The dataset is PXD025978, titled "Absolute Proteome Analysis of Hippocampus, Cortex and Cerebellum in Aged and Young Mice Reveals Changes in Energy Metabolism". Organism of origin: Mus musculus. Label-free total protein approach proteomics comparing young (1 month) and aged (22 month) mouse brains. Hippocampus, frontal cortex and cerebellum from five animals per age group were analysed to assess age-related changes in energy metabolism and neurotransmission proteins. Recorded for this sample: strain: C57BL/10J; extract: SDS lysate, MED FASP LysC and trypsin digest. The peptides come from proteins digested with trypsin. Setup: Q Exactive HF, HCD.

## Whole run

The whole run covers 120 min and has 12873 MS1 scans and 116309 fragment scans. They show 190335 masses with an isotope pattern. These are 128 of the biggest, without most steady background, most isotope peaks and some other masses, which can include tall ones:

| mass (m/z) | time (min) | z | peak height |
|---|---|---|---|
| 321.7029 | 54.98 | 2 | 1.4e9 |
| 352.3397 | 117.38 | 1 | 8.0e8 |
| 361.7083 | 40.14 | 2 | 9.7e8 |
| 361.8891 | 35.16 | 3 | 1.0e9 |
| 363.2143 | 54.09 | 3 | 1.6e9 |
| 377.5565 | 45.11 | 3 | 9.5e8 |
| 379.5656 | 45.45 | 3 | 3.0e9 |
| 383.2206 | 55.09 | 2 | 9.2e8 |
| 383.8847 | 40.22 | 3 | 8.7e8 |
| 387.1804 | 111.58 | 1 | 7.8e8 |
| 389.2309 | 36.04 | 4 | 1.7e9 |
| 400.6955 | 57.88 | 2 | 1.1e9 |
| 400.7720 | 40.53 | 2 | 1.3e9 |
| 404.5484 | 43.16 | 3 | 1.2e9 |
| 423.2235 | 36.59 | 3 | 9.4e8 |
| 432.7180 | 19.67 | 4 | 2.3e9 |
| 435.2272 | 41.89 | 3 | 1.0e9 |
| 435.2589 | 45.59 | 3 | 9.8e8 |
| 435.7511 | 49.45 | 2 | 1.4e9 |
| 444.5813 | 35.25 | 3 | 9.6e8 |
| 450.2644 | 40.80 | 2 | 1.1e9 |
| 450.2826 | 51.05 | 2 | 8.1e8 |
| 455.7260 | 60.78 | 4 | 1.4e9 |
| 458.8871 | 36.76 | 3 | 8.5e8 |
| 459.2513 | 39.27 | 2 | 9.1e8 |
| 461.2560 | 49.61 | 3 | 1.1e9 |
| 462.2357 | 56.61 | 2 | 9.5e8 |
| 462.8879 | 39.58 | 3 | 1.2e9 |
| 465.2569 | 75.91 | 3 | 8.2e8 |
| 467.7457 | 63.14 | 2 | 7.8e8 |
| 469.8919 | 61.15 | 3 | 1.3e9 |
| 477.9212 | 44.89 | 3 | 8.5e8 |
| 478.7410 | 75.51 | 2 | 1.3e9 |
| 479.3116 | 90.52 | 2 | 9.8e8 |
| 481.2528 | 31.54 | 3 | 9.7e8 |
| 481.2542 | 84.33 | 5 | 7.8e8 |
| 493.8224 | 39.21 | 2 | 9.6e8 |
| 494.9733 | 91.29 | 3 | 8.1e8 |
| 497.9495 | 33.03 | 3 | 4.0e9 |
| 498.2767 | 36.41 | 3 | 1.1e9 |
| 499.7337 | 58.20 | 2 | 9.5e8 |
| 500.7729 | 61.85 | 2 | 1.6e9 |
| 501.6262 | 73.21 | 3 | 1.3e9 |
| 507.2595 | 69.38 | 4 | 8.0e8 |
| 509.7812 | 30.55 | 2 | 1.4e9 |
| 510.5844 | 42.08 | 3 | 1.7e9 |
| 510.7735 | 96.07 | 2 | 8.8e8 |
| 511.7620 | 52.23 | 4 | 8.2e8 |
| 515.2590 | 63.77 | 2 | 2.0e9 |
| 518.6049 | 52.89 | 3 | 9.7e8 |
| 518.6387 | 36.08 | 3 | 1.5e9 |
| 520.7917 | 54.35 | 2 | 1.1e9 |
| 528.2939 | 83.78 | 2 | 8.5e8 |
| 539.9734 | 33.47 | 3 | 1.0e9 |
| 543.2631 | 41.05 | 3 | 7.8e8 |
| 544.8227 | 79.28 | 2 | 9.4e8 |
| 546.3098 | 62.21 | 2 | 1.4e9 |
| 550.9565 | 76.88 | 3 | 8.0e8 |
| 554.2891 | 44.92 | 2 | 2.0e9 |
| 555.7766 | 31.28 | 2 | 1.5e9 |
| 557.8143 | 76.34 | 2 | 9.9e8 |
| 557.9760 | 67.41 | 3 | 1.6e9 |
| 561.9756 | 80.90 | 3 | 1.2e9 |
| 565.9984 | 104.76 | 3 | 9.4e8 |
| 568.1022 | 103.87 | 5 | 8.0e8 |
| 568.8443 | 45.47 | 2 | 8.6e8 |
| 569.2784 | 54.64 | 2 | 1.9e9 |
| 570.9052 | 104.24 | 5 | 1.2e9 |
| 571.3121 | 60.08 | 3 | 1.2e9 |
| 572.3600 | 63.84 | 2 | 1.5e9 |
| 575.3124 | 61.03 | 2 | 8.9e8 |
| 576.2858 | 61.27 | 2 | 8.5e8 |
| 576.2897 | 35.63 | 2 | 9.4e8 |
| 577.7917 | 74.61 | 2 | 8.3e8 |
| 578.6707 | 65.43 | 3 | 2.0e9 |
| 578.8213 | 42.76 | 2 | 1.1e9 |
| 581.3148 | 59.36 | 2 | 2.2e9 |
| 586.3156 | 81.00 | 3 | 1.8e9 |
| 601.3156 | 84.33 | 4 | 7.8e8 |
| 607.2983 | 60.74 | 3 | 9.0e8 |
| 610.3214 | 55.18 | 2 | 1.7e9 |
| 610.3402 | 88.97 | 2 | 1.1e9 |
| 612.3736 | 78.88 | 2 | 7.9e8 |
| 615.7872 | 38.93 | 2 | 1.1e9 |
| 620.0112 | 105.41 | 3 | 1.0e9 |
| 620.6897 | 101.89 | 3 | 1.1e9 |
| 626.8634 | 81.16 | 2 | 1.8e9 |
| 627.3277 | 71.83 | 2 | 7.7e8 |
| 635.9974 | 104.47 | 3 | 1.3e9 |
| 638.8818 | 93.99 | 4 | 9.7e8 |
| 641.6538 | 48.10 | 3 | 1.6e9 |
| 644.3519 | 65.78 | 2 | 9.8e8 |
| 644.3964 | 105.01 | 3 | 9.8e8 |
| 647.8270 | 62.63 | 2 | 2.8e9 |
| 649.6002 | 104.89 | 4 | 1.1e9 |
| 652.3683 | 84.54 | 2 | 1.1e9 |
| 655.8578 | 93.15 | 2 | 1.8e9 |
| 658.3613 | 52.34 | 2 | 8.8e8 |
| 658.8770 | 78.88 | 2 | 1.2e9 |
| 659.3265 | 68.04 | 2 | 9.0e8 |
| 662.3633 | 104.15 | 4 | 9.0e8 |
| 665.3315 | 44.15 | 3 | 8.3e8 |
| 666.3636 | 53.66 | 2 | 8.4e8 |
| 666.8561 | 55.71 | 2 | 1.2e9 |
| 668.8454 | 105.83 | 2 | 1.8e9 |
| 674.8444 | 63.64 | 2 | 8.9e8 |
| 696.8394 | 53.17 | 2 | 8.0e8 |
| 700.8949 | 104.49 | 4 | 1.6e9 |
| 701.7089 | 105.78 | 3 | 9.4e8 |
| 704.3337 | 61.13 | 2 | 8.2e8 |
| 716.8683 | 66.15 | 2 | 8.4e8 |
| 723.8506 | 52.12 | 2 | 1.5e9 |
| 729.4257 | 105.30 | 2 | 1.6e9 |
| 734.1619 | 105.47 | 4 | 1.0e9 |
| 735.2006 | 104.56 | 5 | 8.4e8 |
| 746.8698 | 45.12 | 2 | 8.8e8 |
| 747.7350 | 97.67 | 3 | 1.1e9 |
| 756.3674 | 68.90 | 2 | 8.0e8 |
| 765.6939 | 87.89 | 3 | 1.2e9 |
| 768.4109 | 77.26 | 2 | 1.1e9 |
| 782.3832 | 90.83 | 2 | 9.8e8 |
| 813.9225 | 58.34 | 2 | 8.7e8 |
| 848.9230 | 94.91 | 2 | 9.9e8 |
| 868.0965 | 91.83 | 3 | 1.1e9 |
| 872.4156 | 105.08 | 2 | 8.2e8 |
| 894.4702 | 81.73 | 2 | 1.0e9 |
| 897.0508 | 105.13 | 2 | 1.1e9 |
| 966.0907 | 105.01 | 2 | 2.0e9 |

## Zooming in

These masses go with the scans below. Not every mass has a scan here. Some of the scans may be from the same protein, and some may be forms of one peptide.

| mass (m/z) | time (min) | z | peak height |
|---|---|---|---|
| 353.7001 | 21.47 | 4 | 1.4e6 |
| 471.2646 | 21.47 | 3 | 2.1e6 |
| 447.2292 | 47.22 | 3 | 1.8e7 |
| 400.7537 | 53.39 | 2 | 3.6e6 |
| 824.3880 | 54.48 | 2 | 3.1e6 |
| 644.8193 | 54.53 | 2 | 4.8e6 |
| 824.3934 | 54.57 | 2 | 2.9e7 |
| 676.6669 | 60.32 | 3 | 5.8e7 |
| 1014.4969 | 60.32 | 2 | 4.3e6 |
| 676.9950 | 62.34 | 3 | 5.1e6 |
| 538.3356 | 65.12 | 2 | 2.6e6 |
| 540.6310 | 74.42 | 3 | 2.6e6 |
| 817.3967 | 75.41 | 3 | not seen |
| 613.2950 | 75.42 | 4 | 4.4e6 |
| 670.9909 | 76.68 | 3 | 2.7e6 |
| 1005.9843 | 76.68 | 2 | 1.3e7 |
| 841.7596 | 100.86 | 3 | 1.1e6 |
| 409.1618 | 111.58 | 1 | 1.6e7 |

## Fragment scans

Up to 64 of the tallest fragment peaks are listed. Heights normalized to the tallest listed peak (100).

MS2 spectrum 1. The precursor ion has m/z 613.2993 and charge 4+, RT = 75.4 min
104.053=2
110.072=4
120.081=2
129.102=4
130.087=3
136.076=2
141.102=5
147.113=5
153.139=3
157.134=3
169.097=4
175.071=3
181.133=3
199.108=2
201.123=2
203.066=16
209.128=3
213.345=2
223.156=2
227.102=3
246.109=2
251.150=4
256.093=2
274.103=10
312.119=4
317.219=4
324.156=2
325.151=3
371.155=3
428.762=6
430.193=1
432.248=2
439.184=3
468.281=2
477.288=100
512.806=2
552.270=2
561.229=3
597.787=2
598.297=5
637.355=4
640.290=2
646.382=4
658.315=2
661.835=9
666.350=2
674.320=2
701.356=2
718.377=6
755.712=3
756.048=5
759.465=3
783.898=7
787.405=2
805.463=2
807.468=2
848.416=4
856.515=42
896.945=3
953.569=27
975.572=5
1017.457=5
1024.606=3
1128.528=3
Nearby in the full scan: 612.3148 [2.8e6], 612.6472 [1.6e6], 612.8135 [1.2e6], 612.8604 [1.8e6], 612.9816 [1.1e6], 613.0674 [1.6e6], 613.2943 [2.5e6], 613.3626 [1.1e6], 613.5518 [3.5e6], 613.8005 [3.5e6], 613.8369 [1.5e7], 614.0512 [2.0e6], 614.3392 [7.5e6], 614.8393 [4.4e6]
Likeliest peptide: QEAELSPEMISSGSWRDRPFK [probable, 90%]
Peak assignments: 661.84: y11 2+, 783.90: y13 2+, 718.38: y12 2+, 147.11: y1, 598.30: y15 3+, 129.10: y1-H2O, 312.12: b3-NH3, 848.42: y14 2+, 896.95: y15 2+, 1128.53: b10, 130.09: y1-NH3, 120.08: imm F, 640.29: b6-H2O, 104.05: imm M

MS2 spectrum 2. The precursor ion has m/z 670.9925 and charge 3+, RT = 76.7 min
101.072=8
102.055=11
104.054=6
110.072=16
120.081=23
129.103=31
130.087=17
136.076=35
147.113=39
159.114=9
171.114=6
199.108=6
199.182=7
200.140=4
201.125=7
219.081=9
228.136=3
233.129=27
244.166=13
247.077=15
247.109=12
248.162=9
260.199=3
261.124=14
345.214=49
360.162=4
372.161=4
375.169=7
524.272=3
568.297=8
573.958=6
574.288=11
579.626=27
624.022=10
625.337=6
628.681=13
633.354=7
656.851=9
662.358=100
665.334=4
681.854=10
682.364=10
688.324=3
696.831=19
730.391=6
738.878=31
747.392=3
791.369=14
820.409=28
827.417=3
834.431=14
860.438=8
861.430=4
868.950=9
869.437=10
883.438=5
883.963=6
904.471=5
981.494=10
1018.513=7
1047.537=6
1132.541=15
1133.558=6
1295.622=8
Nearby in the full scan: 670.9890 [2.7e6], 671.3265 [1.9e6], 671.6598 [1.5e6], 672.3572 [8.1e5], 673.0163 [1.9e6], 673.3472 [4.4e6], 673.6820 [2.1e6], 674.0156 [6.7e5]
Likeliest peptide: (pyro)-QYPYNNLYLERGGDPTK [confident, 99%]
Peak assignments: 345.21: y3, 147.11: y1, 136.08: imm Y, 129.10: y1-H2O, 738.88: y13 2+, 820.41: y14 2+, 579.63: y15 3+, 130.09: y1-NH3, 247.11: a2, 102.06: imm E, 574.29: y6, 681.85: y12 2+, 868.95: y15 2+, 248.16: y2, 101.07: imm Q, 860.44: y15-NH3 2+, 568.30: y10 2+, 375.17: internal PYN, 730.39: y7, 372.16: b3

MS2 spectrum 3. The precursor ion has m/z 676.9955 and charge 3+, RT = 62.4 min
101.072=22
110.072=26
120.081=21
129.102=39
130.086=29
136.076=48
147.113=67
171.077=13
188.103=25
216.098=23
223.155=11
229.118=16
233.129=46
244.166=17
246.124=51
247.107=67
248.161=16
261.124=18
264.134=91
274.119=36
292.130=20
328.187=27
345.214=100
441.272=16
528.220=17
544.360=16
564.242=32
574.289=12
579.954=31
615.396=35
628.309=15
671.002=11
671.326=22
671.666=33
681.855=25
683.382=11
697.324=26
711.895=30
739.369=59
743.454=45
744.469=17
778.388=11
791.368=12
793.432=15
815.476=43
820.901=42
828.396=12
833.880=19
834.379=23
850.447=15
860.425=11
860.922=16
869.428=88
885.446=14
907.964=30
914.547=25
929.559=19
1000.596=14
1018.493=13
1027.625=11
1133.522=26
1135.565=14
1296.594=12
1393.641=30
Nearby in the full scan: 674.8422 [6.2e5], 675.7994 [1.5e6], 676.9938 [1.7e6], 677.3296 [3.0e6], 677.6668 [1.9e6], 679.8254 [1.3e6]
Compared with scan 2, the neutral mass is about 18.01 Da heavier. Recurring here: that scan's y1, y2, y3, y6 and y12 2+.
Likeliest peptide: QYPYN(deam)NLYLERGGDPTK [probable, 95%]
Peak assignments: 345.21: y3, 264.13: a2, 869.43: y15 2+, 147.11: y1, 739.37: y13 2+, 136.08: imm Y, 233.13: internal YP-CO, 820.90: y14 2+, 129.10: y1-H2O, 274.12: b2-H2O, 579.95: y15 3+, 130.09: y1-NH3, 328.19: y3-NH3, 681.86: y12 2+, 834.38: b14-NH3 2+, 101.07: a1, 292.13: b2, 833.88: b14-H2O 2+, 261.12: internal YP, 860.92: y15-NH3 2+, 248.16: y2, 574.29: y6, 860.43: y15-H2O 2+

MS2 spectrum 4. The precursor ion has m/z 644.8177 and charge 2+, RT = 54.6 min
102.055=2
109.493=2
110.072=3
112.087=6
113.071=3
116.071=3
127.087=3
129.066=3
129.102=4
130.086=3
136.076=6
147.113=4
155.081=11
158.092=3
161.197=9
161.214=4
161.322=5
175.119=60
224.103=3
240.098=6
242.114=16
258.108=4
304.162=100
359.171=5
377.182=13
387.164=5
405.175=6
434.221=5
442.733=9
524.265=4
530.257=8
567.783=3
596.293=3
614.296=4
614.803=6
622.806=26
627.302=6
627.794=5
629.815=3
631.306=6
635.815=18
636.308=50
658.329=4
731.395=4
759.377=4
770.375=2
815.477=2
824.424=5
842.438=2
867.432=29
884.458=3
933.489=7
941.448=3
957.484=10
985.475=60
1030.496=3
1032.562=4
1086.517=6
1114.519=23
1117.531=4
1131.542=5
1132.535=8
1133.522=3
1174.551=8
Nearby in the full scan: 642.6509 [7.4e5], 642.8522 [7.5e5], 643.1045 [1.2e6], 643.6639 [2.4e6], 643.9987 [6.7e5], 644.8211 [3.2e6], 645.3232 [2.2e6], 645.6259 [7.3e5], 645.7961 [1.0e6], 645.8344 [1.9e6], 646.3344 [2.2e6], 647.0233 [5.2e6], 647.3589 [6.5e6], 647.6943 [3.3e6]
Likeliest peptide: PGSYPRTPEER [confident, 99%]
Peak assignments: 304.16: y2, 175.12: y1, 985.48: b9, 636.31: prec-NH3 2+, 867.43: y7-NH3, 1114.52: b10, 635.82: prec-H2O 2+, 242.11: b3, 377.18: a4, 155.08: b2, 957.48: a9, 442.73: y7 2+, 530.26: y4, 1174.55: y10-NH3, 1086.52: a10, 405.18: b4, 136.08: imm Y, 631.31: y5, 112.09: imm R-NH3, 387.16: b4-H2O, 434.22: y7-NH3 2+, 658.33: b6, 1117.53: y9-NH3, 759.38: b7, 524.27: y8 2+, 1030.50: y8-NH3, 596.29: y10 2+, 127.09: a2, 224.10: b3-H2O, 567.78: y9 2+, 884.46: y7, 158.09: y1-NH3, 770.38: y6-NH3, 102.06: imm E

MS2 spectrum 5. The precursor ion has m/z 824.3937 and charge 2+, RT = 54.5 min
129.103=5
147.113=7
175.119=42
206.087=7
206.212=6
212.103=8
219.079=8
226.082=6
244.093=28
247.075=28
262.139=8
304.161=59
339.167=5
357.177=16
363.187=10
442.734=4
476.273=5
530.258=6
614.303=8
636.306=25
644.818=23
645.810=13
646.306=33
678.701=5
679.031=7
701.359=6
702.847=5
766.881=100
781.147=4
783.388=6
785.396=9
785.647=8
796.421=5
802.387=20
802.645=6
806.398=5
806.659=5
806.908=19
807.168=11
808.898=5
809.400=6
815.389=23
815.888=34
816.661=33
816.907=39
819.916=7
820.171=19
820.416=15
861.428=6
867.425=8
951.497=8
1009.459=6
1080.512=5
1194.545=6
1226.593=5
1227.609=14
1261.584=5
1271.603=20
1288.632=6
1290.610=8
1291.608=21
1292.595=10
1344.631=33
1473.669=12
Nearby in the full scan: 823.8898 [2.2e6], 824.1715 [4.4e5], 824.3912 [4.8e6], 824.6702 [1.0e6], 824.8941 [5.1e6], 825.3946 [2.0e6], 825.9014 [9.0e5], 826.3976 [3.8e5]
Relative to scan 4, this peptide measures about 359.15 Da heavier. Recurring here: scan 4's y1, y2, y4 and y7 2+. Shifted by that mass: that scan's b9 to 1344.63 (b12 here), b10 to 1473.67 (b13 here).
Likeliest peptide: DMLPGSYPRTPEER [confident, 99%]
Peak assignments: 766.88: y13 2+, 304.16: y2, 175.12: y1, 815.89: prec-NH3 2+, 1344.63: b12, 247.08: b2, 636.31: y11-NH3 2+, 815.39: prec-H2O 2+, 644.82: y11 2+, 1271.60: y11-NH3, 1473.67: b13, 219.08: a2, 867.43: y7-NH3, 701.36: y12 2+, 530.26: y4, 1288.63: y11, 442.73: y7 2+

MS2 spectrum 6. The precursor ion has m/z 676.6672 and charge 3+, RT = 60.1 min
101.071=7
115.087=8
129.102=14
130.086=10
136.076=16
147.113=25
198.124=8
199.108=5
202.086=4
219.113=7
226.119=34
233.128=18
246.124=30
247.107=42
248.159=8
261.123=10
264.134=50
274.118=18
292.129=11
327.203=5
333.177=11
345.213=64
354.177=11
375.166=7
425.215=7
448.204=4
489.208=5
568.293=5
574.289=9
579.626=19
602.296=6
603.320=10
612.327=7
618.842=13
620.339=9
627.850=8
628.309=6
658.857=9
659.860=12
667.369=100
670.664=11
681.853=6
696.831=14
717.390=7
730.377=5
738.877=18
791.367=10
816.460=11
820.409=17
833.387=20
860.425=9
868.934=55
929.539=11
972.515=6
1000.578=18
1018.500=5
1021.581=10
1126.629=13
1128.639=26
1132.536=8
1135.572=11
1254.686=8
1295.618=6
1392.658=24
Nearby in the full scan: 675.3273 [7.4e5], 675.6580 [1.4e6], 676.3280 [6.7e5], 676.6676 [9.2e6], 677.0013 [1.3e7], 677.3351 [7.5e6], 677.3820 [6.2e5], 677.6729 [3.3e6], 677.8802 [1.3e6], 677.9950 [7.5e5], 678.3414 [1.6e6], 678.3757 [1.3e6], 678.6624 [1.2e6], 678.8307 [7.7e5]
Compared with scan 3, the neutral mass is about 0.98 Da lighter. Recurring here: that scan's b2, y1, y2, y3, y6 and y12 2+. Shifted by that mass, divided by the ion's charge: that scan's y13 2+ to 738.88, y14 2+ to 820.41, y15 2+ to 868.93, y15 3+ to 579.63.
Likeliest peptide: QYPYNNLYLERGGDPTK [confident, 99%]
Peak assignments: 345.21: y3, 868.93: y15 2+, 264.13: a2, 147.11: y1, 833.39: b14-H2O 2+, 579.63: y15 3+, 274.12: b2-H2O, 738.88: y13 2+, 820.41: y14 2+, 136.08: imm Y, 129.10: y1-H2O, 292.13: b2, 1135.57: y10, 670.66: prec-H2O 3+, 130.09: y1-NH3, 860.43: y15-NH3 2+, 574.29: y6, 248.16: y2, 375.17: internal PYN, 101.07: a1, 681.85: y12 2+, 972.52: y9, 602.30: internal PYNNL, 489.21: internal PYNN, 327.20: y3-H2O, 730.38: y7, 568.29: y10 2+

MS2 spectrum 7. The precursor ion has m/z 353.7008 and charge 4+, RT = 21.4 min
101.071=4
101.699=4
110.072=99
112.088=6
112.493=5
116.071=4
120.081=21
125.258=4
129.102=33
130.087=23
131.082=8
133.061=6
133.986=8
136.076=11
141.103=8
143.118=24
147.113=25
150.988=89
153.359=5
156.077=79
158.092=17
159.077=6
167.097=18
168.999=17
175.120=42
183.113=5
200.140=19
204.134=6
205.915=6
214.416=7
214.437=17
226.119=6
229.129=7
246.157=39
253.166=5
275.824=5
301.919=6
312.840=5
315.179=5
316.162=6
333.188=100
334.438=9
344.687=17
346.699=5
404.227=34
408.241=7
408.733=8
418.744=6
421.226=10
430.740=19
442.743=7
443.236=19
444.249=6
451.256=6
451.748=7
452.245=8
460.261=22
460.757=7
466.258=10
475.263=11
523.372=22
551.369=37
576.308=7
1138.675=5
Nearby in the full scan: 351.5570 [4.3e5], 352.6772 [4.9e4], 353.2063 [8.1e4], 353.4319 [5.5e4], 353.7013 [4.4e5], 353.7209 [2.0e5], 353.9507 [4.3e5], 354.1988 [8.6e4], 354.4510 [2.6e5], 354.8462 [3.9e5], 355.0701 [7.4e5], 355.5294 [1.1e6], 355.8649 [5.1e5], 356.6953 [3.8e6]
Likeliest peptide: NLLRTHTTAASAR [confident, 99%]
Peak assignments: 333.19: y3, 110.07: imm H, 175.12: y1, 246.16: y2, 404.23: y4, 460.26: b8-H2O 2+, 200.14: a2, 167.10: y3 2+, 158.09: y1-NH3, 475.26: y5, 460.76: b8-NH3 2+, 576.31: y6, 229.13: y2-NH3, 112.09: imm R-NH3, 418.74: b7 2+, 316.16: y3-NH3, 315.18: y3-H2O

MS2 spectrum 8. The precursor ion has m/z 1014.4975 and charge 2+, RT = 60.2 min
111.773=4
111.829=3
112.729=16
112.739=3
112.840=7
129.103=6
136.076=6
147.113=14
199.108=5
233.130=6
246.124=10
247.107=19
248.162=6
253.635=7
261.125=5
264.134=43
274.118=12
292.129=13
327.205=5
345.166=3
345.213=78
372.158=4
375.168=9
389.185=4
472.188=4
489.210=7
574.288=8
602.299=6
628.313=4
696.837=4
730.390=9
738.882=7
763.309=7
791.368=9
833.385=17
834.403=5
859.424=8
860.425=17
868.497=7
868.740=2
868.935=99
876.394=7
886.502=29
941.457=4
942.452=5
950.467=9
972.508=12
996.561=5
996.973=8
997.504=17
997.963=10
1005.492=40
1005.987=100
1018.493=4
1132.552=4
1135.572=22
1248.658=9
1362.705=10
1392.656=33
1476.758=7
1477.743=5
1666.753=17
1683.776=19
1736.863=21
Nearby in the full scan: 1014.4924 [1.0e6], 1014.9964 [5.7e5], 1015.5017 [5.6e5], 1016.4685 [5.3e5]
The same neutral mass as scan 6, in a different charge state and at about the same time. Shared peaks include scan 6's y2, y3, y6, y7, y9, y10, y13 2+ and y15 2+.
Likeliest peptide: QYPYNNLYLERGGDPTK [confident, 99%]
Peak assignments: 1005.99: prec-NH3 2+, 868.94: y15 2+, 345.21: y3, 264.13: a2, 1005.49: prec-H2O 2+, 1135.57: y10, 1736.86: y15, 1683.78: b14, 1666.75: b14-NH3, 860.43: y15-NH3 2+, 833.39: b14-H2O 2+, 147.11: y1, 292.13: b2, 274.12: b2-H2O, 972.51: y9, 1362.71: y12, 730.39: y7, 375.17: internal PYN, 1248.66: y11, 950.47: y16 2+, 859.42: y8, 574.29: y6, 1476.76: y13, 489.21: internal PYNN, 763.31: b6-NH3, 876.39: b7-NH3, 738.88: y13 2+, 233.13: internal YP-CO, 136.08: imm Y, 248.16: y2, 129.10: y1-H2O, 327.21: y3-H2O, 261.13: internal YP, 199.11: internal PT, 389.19: b3, 372.16: b3-NH3, 941.46: b16 2+

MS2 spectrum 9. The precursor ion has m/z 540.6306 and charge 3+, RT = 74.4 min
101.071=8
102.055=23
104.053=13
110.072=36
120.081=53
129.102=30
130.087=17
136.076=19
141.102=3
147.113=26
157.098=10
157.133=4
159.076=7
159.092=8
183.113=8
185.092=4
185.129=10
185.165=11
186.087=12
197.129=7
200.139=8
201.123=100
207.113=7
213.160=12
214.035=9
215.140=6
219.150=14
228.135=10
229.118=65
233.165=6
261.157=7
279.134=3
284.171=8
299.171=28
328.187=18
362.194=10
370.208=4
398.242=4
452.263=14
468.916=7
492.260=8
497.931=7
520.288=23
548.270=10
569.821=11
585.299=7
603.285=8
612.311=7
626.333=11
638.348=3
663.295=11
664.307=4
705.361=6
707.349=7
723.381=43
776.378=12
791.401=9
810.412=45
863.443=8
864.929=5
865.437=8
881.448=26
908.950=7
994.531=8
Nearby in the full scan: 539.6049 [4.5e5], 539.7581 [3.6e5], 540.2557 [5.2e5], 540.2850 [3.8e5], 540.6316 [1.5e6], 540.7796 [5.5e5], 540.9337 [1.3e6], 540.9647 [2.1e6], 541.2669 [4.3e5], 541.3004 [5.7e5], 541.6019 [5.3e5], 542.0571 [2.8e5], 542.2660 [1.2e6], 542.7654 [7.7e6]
Likeliest peptide: DLVLANLASPSSPAHK [confident, 99%]
Peak assignments: 201.12: a2, 229.12: b2, 810.41: y8, 723.38: y7, 110.07: imm H, 129.10: y1-H2O, 299.17: internal LAN, 881.45: y9, 147.11: y1, 328.19: b3, 130.09: y1-NH3, 452.26: y4, 213.16: internal LV, 186.09: internal AN, 626.33: y6, 185.17: internal LV-CO, 362.19: y7 2+, 185.13: internal LA, 157.10: internal SP-CO, 228.14: internal NL, 863.44: y9-H2O, 200.14: internal NL-CO, 284.17: y2, 994.53: y10, 159.08: internal AS, 157.13: internal LA-CO, 370.21: internal ANLA, 398.24: internal VLAN, 185.09: internal SP

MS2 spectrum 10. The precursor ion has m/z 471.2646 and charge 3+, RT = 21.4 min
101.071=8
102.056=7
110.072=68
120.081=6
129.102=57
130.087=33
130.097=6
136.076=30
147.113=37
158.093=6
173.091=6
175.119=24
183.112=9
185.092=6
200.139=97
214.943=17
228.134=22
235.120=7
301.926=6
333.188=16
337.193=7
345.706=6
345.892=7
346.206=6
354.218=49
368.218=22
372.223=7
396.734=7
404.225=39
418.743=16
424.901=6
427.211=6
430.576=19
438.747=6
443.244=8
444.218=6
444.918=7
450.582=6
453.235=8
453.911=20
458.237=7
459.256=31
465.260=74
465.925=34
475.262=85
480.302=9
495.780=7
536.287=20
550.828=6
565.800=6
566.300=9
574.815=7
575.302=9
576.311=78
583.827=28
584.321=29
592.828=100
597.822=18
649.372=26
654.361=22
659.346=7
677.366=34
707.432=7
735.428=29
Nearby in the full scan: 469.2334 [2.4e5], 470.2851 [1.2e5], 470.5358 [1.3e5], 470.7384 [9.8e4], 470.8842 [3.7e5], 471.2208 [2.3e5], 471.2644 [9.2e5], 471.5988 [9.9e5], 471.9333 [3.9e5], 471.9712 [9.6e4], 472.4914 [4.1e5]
The same neutral mass as scan 7, at another charge and at about the same time. Recurring here: scan 7's b7 2+, y1, y3, y4, y5 and y6.
Likeliest peptide: NLLRTHTTAASAR [confident, 99%]
Peak assignments: 592.83: y11 2+, 200.14: a2, 475.26: y5, 576.31: y6, 465.26: prec-H2O 3+, 110.07: imm H, 404.23: y4, 677.37: y7, 584.32: y11-NH3 2+, 735.43: b6, 583.83: b11 2+, 649.37: y12 2+, 175.12: y1, 228.13: b2, 368.22: b6 2+, 536.29: y10 2+, 333.19: y3, 418.74: b7 2+, 575.30: b11-NH3 2+, 574.82: b11-H2O 2+, 707.43: a6, 495.78: b9-H2O 2+, 458.24: y9 2+, 659.35: y7-H2O, 158.09: y1-NH3, 173.09: internal TA

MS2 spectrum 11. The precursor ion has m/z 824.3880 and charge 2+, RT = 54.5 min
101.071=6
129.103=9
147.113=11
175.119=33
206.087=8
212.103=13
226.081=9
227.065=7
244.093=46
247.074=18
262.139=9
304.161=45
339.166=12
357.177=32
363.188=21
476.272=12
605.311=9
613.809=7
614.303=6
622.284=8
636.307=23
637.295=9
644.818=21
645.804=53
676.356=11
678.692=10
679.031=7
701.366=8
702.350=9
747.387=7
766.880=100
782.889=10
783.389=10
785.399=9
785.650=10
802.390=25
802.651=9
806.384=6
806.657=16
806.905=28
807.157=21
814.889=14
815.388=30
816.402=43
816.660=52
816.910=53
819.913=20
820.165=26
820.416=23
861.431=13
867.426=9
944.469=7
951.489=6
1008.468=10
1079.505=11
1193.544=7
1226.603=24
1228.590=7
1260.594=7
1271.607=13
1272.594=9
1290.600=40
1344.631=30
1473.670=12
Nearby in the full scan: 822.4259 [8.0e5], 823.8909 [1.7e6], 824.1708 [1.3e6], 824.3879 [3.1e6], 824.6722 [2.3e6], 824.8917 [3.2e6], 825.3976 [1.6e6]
Likeliest peptide: QDLPNAM(ox)NAAEITDK via the M+1 peak [probable, 90%]
Peak assignments: 645.80: y12 2+, 244.09: b2, 1290.60: y12, 357.18: b3, 815.39: prec-H2O 2+ 13C, 1226.60: y12-CH4SO, 363.19: y3, 814.89: prec-H2O 2+, 861.43: y8, 476.27: y4, 339.17: b3-H2O, 1079.51: y10, 676.36: y6, 147.11: y1, 1008.47: y9, 226.08: b2-H2O, 702.35: y13 2+, 637.30: y12-NH3 2+, 605.31: y5, 1272.59: y12-H2O, 129.10: y1-H2O, 262.14: y2, 622.28: b6-NH3, 944.47: y9-CH4SO, 227.07: b2-NH3, 1193.54: y11, 747.39: y7, 101.07: a1

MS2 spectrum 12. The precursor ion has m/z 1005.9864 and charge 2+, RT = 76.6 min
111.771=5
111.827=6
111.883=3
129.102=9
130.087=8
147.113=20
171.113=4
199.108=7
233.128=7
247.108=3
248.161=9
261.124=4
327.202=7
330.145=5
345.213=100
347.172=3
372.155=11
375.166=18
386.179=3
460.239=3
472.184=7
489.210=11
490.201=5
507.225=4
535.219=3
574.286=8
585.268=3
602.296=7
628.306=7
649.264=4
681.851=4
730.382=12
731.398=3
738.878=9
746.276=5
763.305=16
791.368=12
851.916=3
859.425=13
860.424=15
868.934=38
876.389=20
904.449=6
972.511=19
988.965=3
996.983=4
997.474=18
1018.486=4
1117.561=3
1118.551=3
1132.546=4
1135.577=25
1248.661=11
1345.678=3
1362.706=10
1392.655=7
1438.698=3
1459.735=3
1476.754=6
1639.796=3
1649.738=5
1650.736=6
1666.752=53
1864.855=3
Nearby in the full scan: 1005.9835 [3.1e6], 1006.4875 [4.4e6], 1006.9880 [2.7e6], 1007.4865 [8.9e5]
The same neutral mass as scan 2, in a different charge state and at about the same time. Recurring here: that scan's y1, y2, y3, y6, y7, y12 2+, y13 2+ and y15 2+.
Likeliest peptide: (pyro)-QYPYNNLYLERGGDPTK [confident, 99%]
Peak assignments: 345.21: y3, 1666.75: b14, 868.93: y15 2+, 1135.58: y10, 876.39: b7, 147.11: y1, 972.51: y9, 375.17: internal PYN, 997.47: prec-NH3 2+, 763.31: b6, 860.42: y15-NH3 2+, 859.43: y8, 730.38: y7, 372.16: b3, 489.21: internal PYNN, 1248.66: y11, 1362.71: y12, 129.10: y1-H2O, 738.88: y13 2+, 248.16: y2, 574.29: y6, 130.09: y1-NH3, 233.13: internal YP-CO, 327.20: y3-H2O, 199.11: internal PT, 602.30: internal PYNNL, 1650.74: b14-NH3 13C, 1476.75: y13, 1649.74: b14-NH3, 746.28: b6-NH3, 996.98: prec-H2O 2+, 261.12: internal YP, 507.23: a4, 681.85: y12 2+, 171.11: internal PT-CO, 649.26: b5, 1117.56: y10-H2O, 1118.55: y10-NH3, 460.24: y4, 1639.80: y14, 386.18: internal RGGD, 1345.68: y12-NH3, 247.11: a2, 535.22: b4, 1864.86: b16

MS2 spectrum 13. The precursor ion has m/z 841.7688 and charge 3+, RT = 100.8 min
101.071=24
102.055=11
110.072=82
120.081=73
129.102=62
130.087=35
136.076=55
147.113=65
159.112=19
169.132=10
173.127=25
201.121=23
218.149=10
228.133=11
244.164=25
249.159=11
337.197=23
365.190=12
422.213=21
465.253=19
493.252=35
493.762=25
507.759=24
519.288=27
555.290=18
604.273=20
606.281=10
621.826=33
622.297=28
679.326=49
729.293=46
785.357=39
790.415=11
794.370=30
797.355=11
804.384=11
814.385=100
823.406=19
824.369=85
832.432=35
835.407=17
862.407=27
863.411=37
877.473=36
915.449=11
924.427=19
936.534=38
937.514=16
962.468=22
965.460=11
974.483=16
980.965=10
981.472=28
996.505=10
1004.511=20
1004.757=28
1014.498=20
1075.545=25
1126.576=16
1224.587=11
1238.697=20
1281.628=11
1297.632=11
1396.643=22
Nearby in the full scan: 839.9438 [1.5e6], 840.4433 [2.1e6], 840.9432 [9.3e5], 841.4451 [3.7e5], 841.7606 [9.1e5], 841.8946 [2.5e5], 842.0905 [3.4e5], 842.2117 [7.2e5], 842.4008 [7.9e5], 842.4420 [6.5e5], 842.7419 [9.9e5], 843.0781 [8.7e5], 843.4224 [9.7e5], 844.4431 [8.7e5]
Likeliest peptide: MLRFLESHLDDTEPYLLTMAK [probable, 90%]
Peak assignments: 110.07: imm H, 120.08: imm F, 147.11: y1, 129.10: y1-H2O, 136.08: imm Y, 679.33: b11 2+, 785.36: b13-H2O 2+, 936.53: y8, 877.47: b7, 130.09: y1-NH3, 621.83: b10 2+, 794.37: b13 2+, 507.76: b8 2+, 201.12: b3 2+, 1396.64: y12, 1014.50: b8, 924.43: b15 2+, 555.29: b9-H2O 2+, 790.42: b6, 102.06: imm E, 1281.63: y11, 1224.59: b10-H2O, 218.15: y2, 996.51: b8-H2O, 980.97: b16 2+

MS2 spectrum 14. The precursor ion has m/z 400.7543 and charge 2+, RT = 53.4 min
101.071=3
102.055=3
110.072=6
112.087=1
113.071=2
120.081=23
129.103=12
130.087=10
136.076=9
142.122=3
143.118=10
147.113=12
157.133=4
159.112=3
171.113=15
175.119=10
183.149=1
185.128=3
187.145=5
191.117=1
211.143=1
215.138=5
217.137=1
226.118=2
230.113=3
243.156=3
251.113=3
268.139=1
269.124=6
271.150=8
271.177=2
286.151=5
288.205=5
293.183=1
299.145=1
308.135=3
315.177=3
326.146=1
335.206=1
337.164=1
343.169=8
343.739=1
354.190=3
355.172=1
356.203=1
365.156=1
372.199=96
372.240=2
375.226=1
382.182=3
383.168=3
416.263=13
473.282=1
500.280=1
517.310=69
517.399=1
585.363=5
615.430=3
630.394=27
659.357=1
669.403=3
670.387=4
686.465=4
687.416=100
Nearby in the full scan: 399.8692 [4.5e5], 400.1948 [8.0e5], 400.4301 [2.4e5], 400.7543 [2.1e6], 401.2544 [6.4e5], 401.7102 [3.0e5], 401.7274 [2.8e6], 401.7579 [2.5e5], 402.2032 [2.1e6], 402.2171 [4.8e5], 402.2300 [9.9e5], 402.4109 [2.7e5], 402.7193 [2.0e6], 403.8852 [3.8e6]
Likeliest peptide: LGITQLR [confident, 99%]
Peak assignments: 687.42: y6, 517.31: y4, 630.39: y5, 171.11: b2, 416.26: y3, 143.12: a2, 175.12: y1, 288.21: y2, 187.15: internal IT-CO, 215.14: internal IT, 670.39: y6-NH3, 230.11: internal TQ, 101.07: imm Q, 669.40: y6-H2O, 271.18: y2-NH3, 112.09: imm R-NH3, 500.28: y4-NH3, 335.21: y6-H2O 2+

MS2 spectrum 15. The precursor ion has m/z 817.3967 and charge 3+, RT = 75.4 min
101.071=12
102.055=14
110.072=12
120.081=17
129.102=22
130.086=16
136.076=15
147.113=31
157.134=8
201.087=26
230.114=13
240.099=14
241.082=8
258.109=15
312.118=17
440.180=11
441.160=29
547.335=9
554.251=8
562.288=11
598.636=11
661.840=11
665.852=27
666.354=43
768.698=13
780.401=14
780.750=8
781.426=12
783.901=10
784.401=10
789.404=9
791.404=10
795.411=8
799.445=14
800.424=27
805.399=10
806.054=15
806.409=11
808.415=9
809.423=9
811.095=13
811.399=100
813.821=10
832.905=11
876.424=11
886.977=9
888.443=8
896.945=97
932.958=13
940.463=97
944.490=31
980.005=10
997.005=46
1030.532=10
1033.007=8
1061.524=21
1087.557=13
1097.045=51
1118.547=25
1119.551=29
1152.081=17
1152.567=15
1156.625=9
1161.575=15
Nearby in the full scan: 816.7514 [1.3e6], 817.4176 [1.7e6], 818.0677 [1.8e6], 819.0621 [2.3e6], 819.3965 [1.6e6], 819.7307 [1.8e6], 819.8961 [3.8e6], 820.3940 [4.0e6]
Same neutral mass as scan 1, in a different charge state and at about the same time. The peaks in common include scan 1's y1, y11 2+, y13 2+ and y15 2+.
Likeliest peptide: QEAELSPEMISSGSWRDRPFK [confident, 99%]
Peak assignments: 811.40: prec-H2O 3+, 896.95: y15 2+, 940.46: y16 2+, 1097.05: y19 2+, 997.01: y17 2+, 147.11: y1, 441.16: b4-NH3, 201.09: internal EA, 129.10: y1-H2O, 1061.52: y18 2+, 312.12: b3-NH3, 120.08: imm F, 130.09: y1-NH3, 258.11: b2, 1161.58: y20 2+, 1152.57: y20-H2O 2+, 240.10: b2-H2O, 102.06: imm E, 230.11: a2, 101.07: a1, 661.84: y11 2+, 440.18: b4-H2O, 784.40: y13 2+ 13C, 783.90: y13 2+, 547.34: y4, 241.08: b2-NH3, 554.25: b5-NH3

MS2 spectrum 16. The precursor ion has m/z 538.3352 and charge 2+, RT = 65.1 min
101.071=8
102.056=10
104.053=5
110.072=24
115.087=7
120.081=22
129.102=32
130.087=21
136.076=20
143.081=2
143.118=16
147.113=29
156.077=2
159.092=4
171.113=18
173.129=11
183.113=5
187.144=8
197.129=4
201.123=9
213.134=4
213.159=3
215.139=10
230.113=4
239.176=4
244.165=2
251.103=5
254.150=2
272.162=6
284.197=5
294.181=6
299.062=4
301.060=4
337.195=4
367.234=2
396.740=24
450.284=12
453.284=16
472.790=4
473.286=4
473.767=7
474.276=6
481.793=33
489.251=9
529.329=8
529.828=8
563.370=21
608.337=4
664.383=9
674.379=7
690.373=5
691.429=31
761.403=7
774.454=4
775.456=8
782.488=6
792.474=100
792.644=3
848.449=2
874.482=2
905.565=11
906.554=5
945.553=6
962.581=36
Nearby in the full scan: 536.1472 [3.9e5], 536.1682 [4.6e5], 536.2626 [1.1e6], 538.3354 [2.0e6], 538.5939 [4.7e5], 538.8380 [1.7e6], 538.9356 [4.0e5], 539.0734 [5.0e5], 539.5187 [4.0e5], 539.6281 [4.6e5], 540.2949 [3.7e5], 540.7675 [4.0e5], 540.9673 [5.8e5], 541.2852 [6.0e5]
Compared with scan 14, the neutral mass is about 275.16 Da heavier. Shared peaks include scan 14's b2. Moved by the same mass: scan 14's y1 to 450.28 (y3 here), y2 to 563.37 (y4 here), y3 to 691.43 (y5 here), y4 to 792.47 (y6 here), y5 to 905.57 (y7 here).
Likeliest peptide: LGITQLRFK [confident, 99%]
Peak assignments: 792.47: y6, 962.58: y8, 481.79: y8 2+, 129.10: y1-H2O, 691.43: y5, 147.11: y1, 396.74: y6 2+, 120.08: imm F, 130.09: y1-NH3, 563.37: y4, 171.11: b2, 453.28: y7 2+, 143.12: a2, 450.28: y3, 905.57: y7, 215.14: internal IT, 529.83: prec-NH3 2+, 101.07: imm Q, 187.14: internal IT-CO, 529.33: prec-H2O 2+, 294.18: y2, 272.16: internal GIT, 945.55: y8-NH3, 782.49: b7, 284.20: b3, 472.79: y8-H2O 2+, 197.13: internal IT-H2O, 230.11: internal TQ, 254.15: internal GIT-H2O, 367.23: b4-H2O

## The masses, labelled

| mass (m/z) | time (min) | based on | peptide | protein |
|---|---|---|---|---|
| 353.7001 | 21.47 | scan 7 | NLLRTHTTAASAR | Farsa |
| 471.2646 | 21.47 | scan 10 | NLLRTHTTAASAR | Farsa |
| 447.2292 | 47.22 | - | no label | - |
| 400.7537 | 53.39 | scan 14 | LGITQLR | Farsa |
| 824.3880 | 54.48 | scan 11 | QDLPNAM(ox)NAAEITDK via the M+1 peak | Arf1 (or a close relative) |
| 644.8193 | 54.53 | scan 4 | PGSYPRTPEER | Ndufb8 |
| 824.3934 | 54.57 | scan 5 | DMLPGSYPRTPEER | Ndufb8 |
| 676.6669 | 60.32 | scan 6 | QYPYNNLYLERGGDPTK | Ndufb8 |
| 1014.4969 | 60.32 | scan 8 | QYPYNNLYLERGGDPTK | Ndufb8 |
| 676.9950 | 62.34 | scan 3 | QYPYN(deam)NLYLERGGDPTK | Ndufb8 |
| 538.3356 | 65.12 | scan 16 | LGITQLRFK | Farsa |
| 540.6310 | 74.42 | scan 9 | DLVLANLASPSSPAHK | Terf2 |
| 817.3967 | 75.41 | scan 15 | QEAELSPEMISSGSWRDRPFK | Farsa |
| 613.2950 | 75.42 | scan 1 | QEAELSPEMISSGSWRDRPFK | Farsa |
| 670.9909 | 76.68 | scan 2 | (pyro)-QYPYNNLYLERGGDPTK | Ndufb8 |
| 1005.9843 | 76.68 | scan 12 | (pyro)-QYPYNNLYLERGGDPTK | Ndufb8 |
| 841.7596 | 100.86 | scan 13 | MLRFLESHLDDTEPYLLTMAK | Terf2 |
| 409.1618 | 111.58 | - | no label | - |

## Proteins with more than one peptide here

- Scans 1, 7, 10, 14, 15 and 16: 4 peptides of Phenylalanine--tRNA ligase alpha subunit (Farsa, Q8C0C7). These scans cover residues 188-208, 322-334 and 398-406 of its 508 residues.
- Scans 2, 3, 4, 5, 6, 8 and 12: 3 peptides of NADH dehydrogenase [ubiquinone] 1 beta subcomplex subunit 8, mitochondrial (Ndufb8, Q9D6J5). These scans cover residues 35-48 and 160-176 of its 186 residues.
- Scans 9 and 13: 2 peptides of Telomeric repeat-binding factor 2 (Terf2, O35144). These scans cover residues 266-286 and 356-371 of its 541 residues.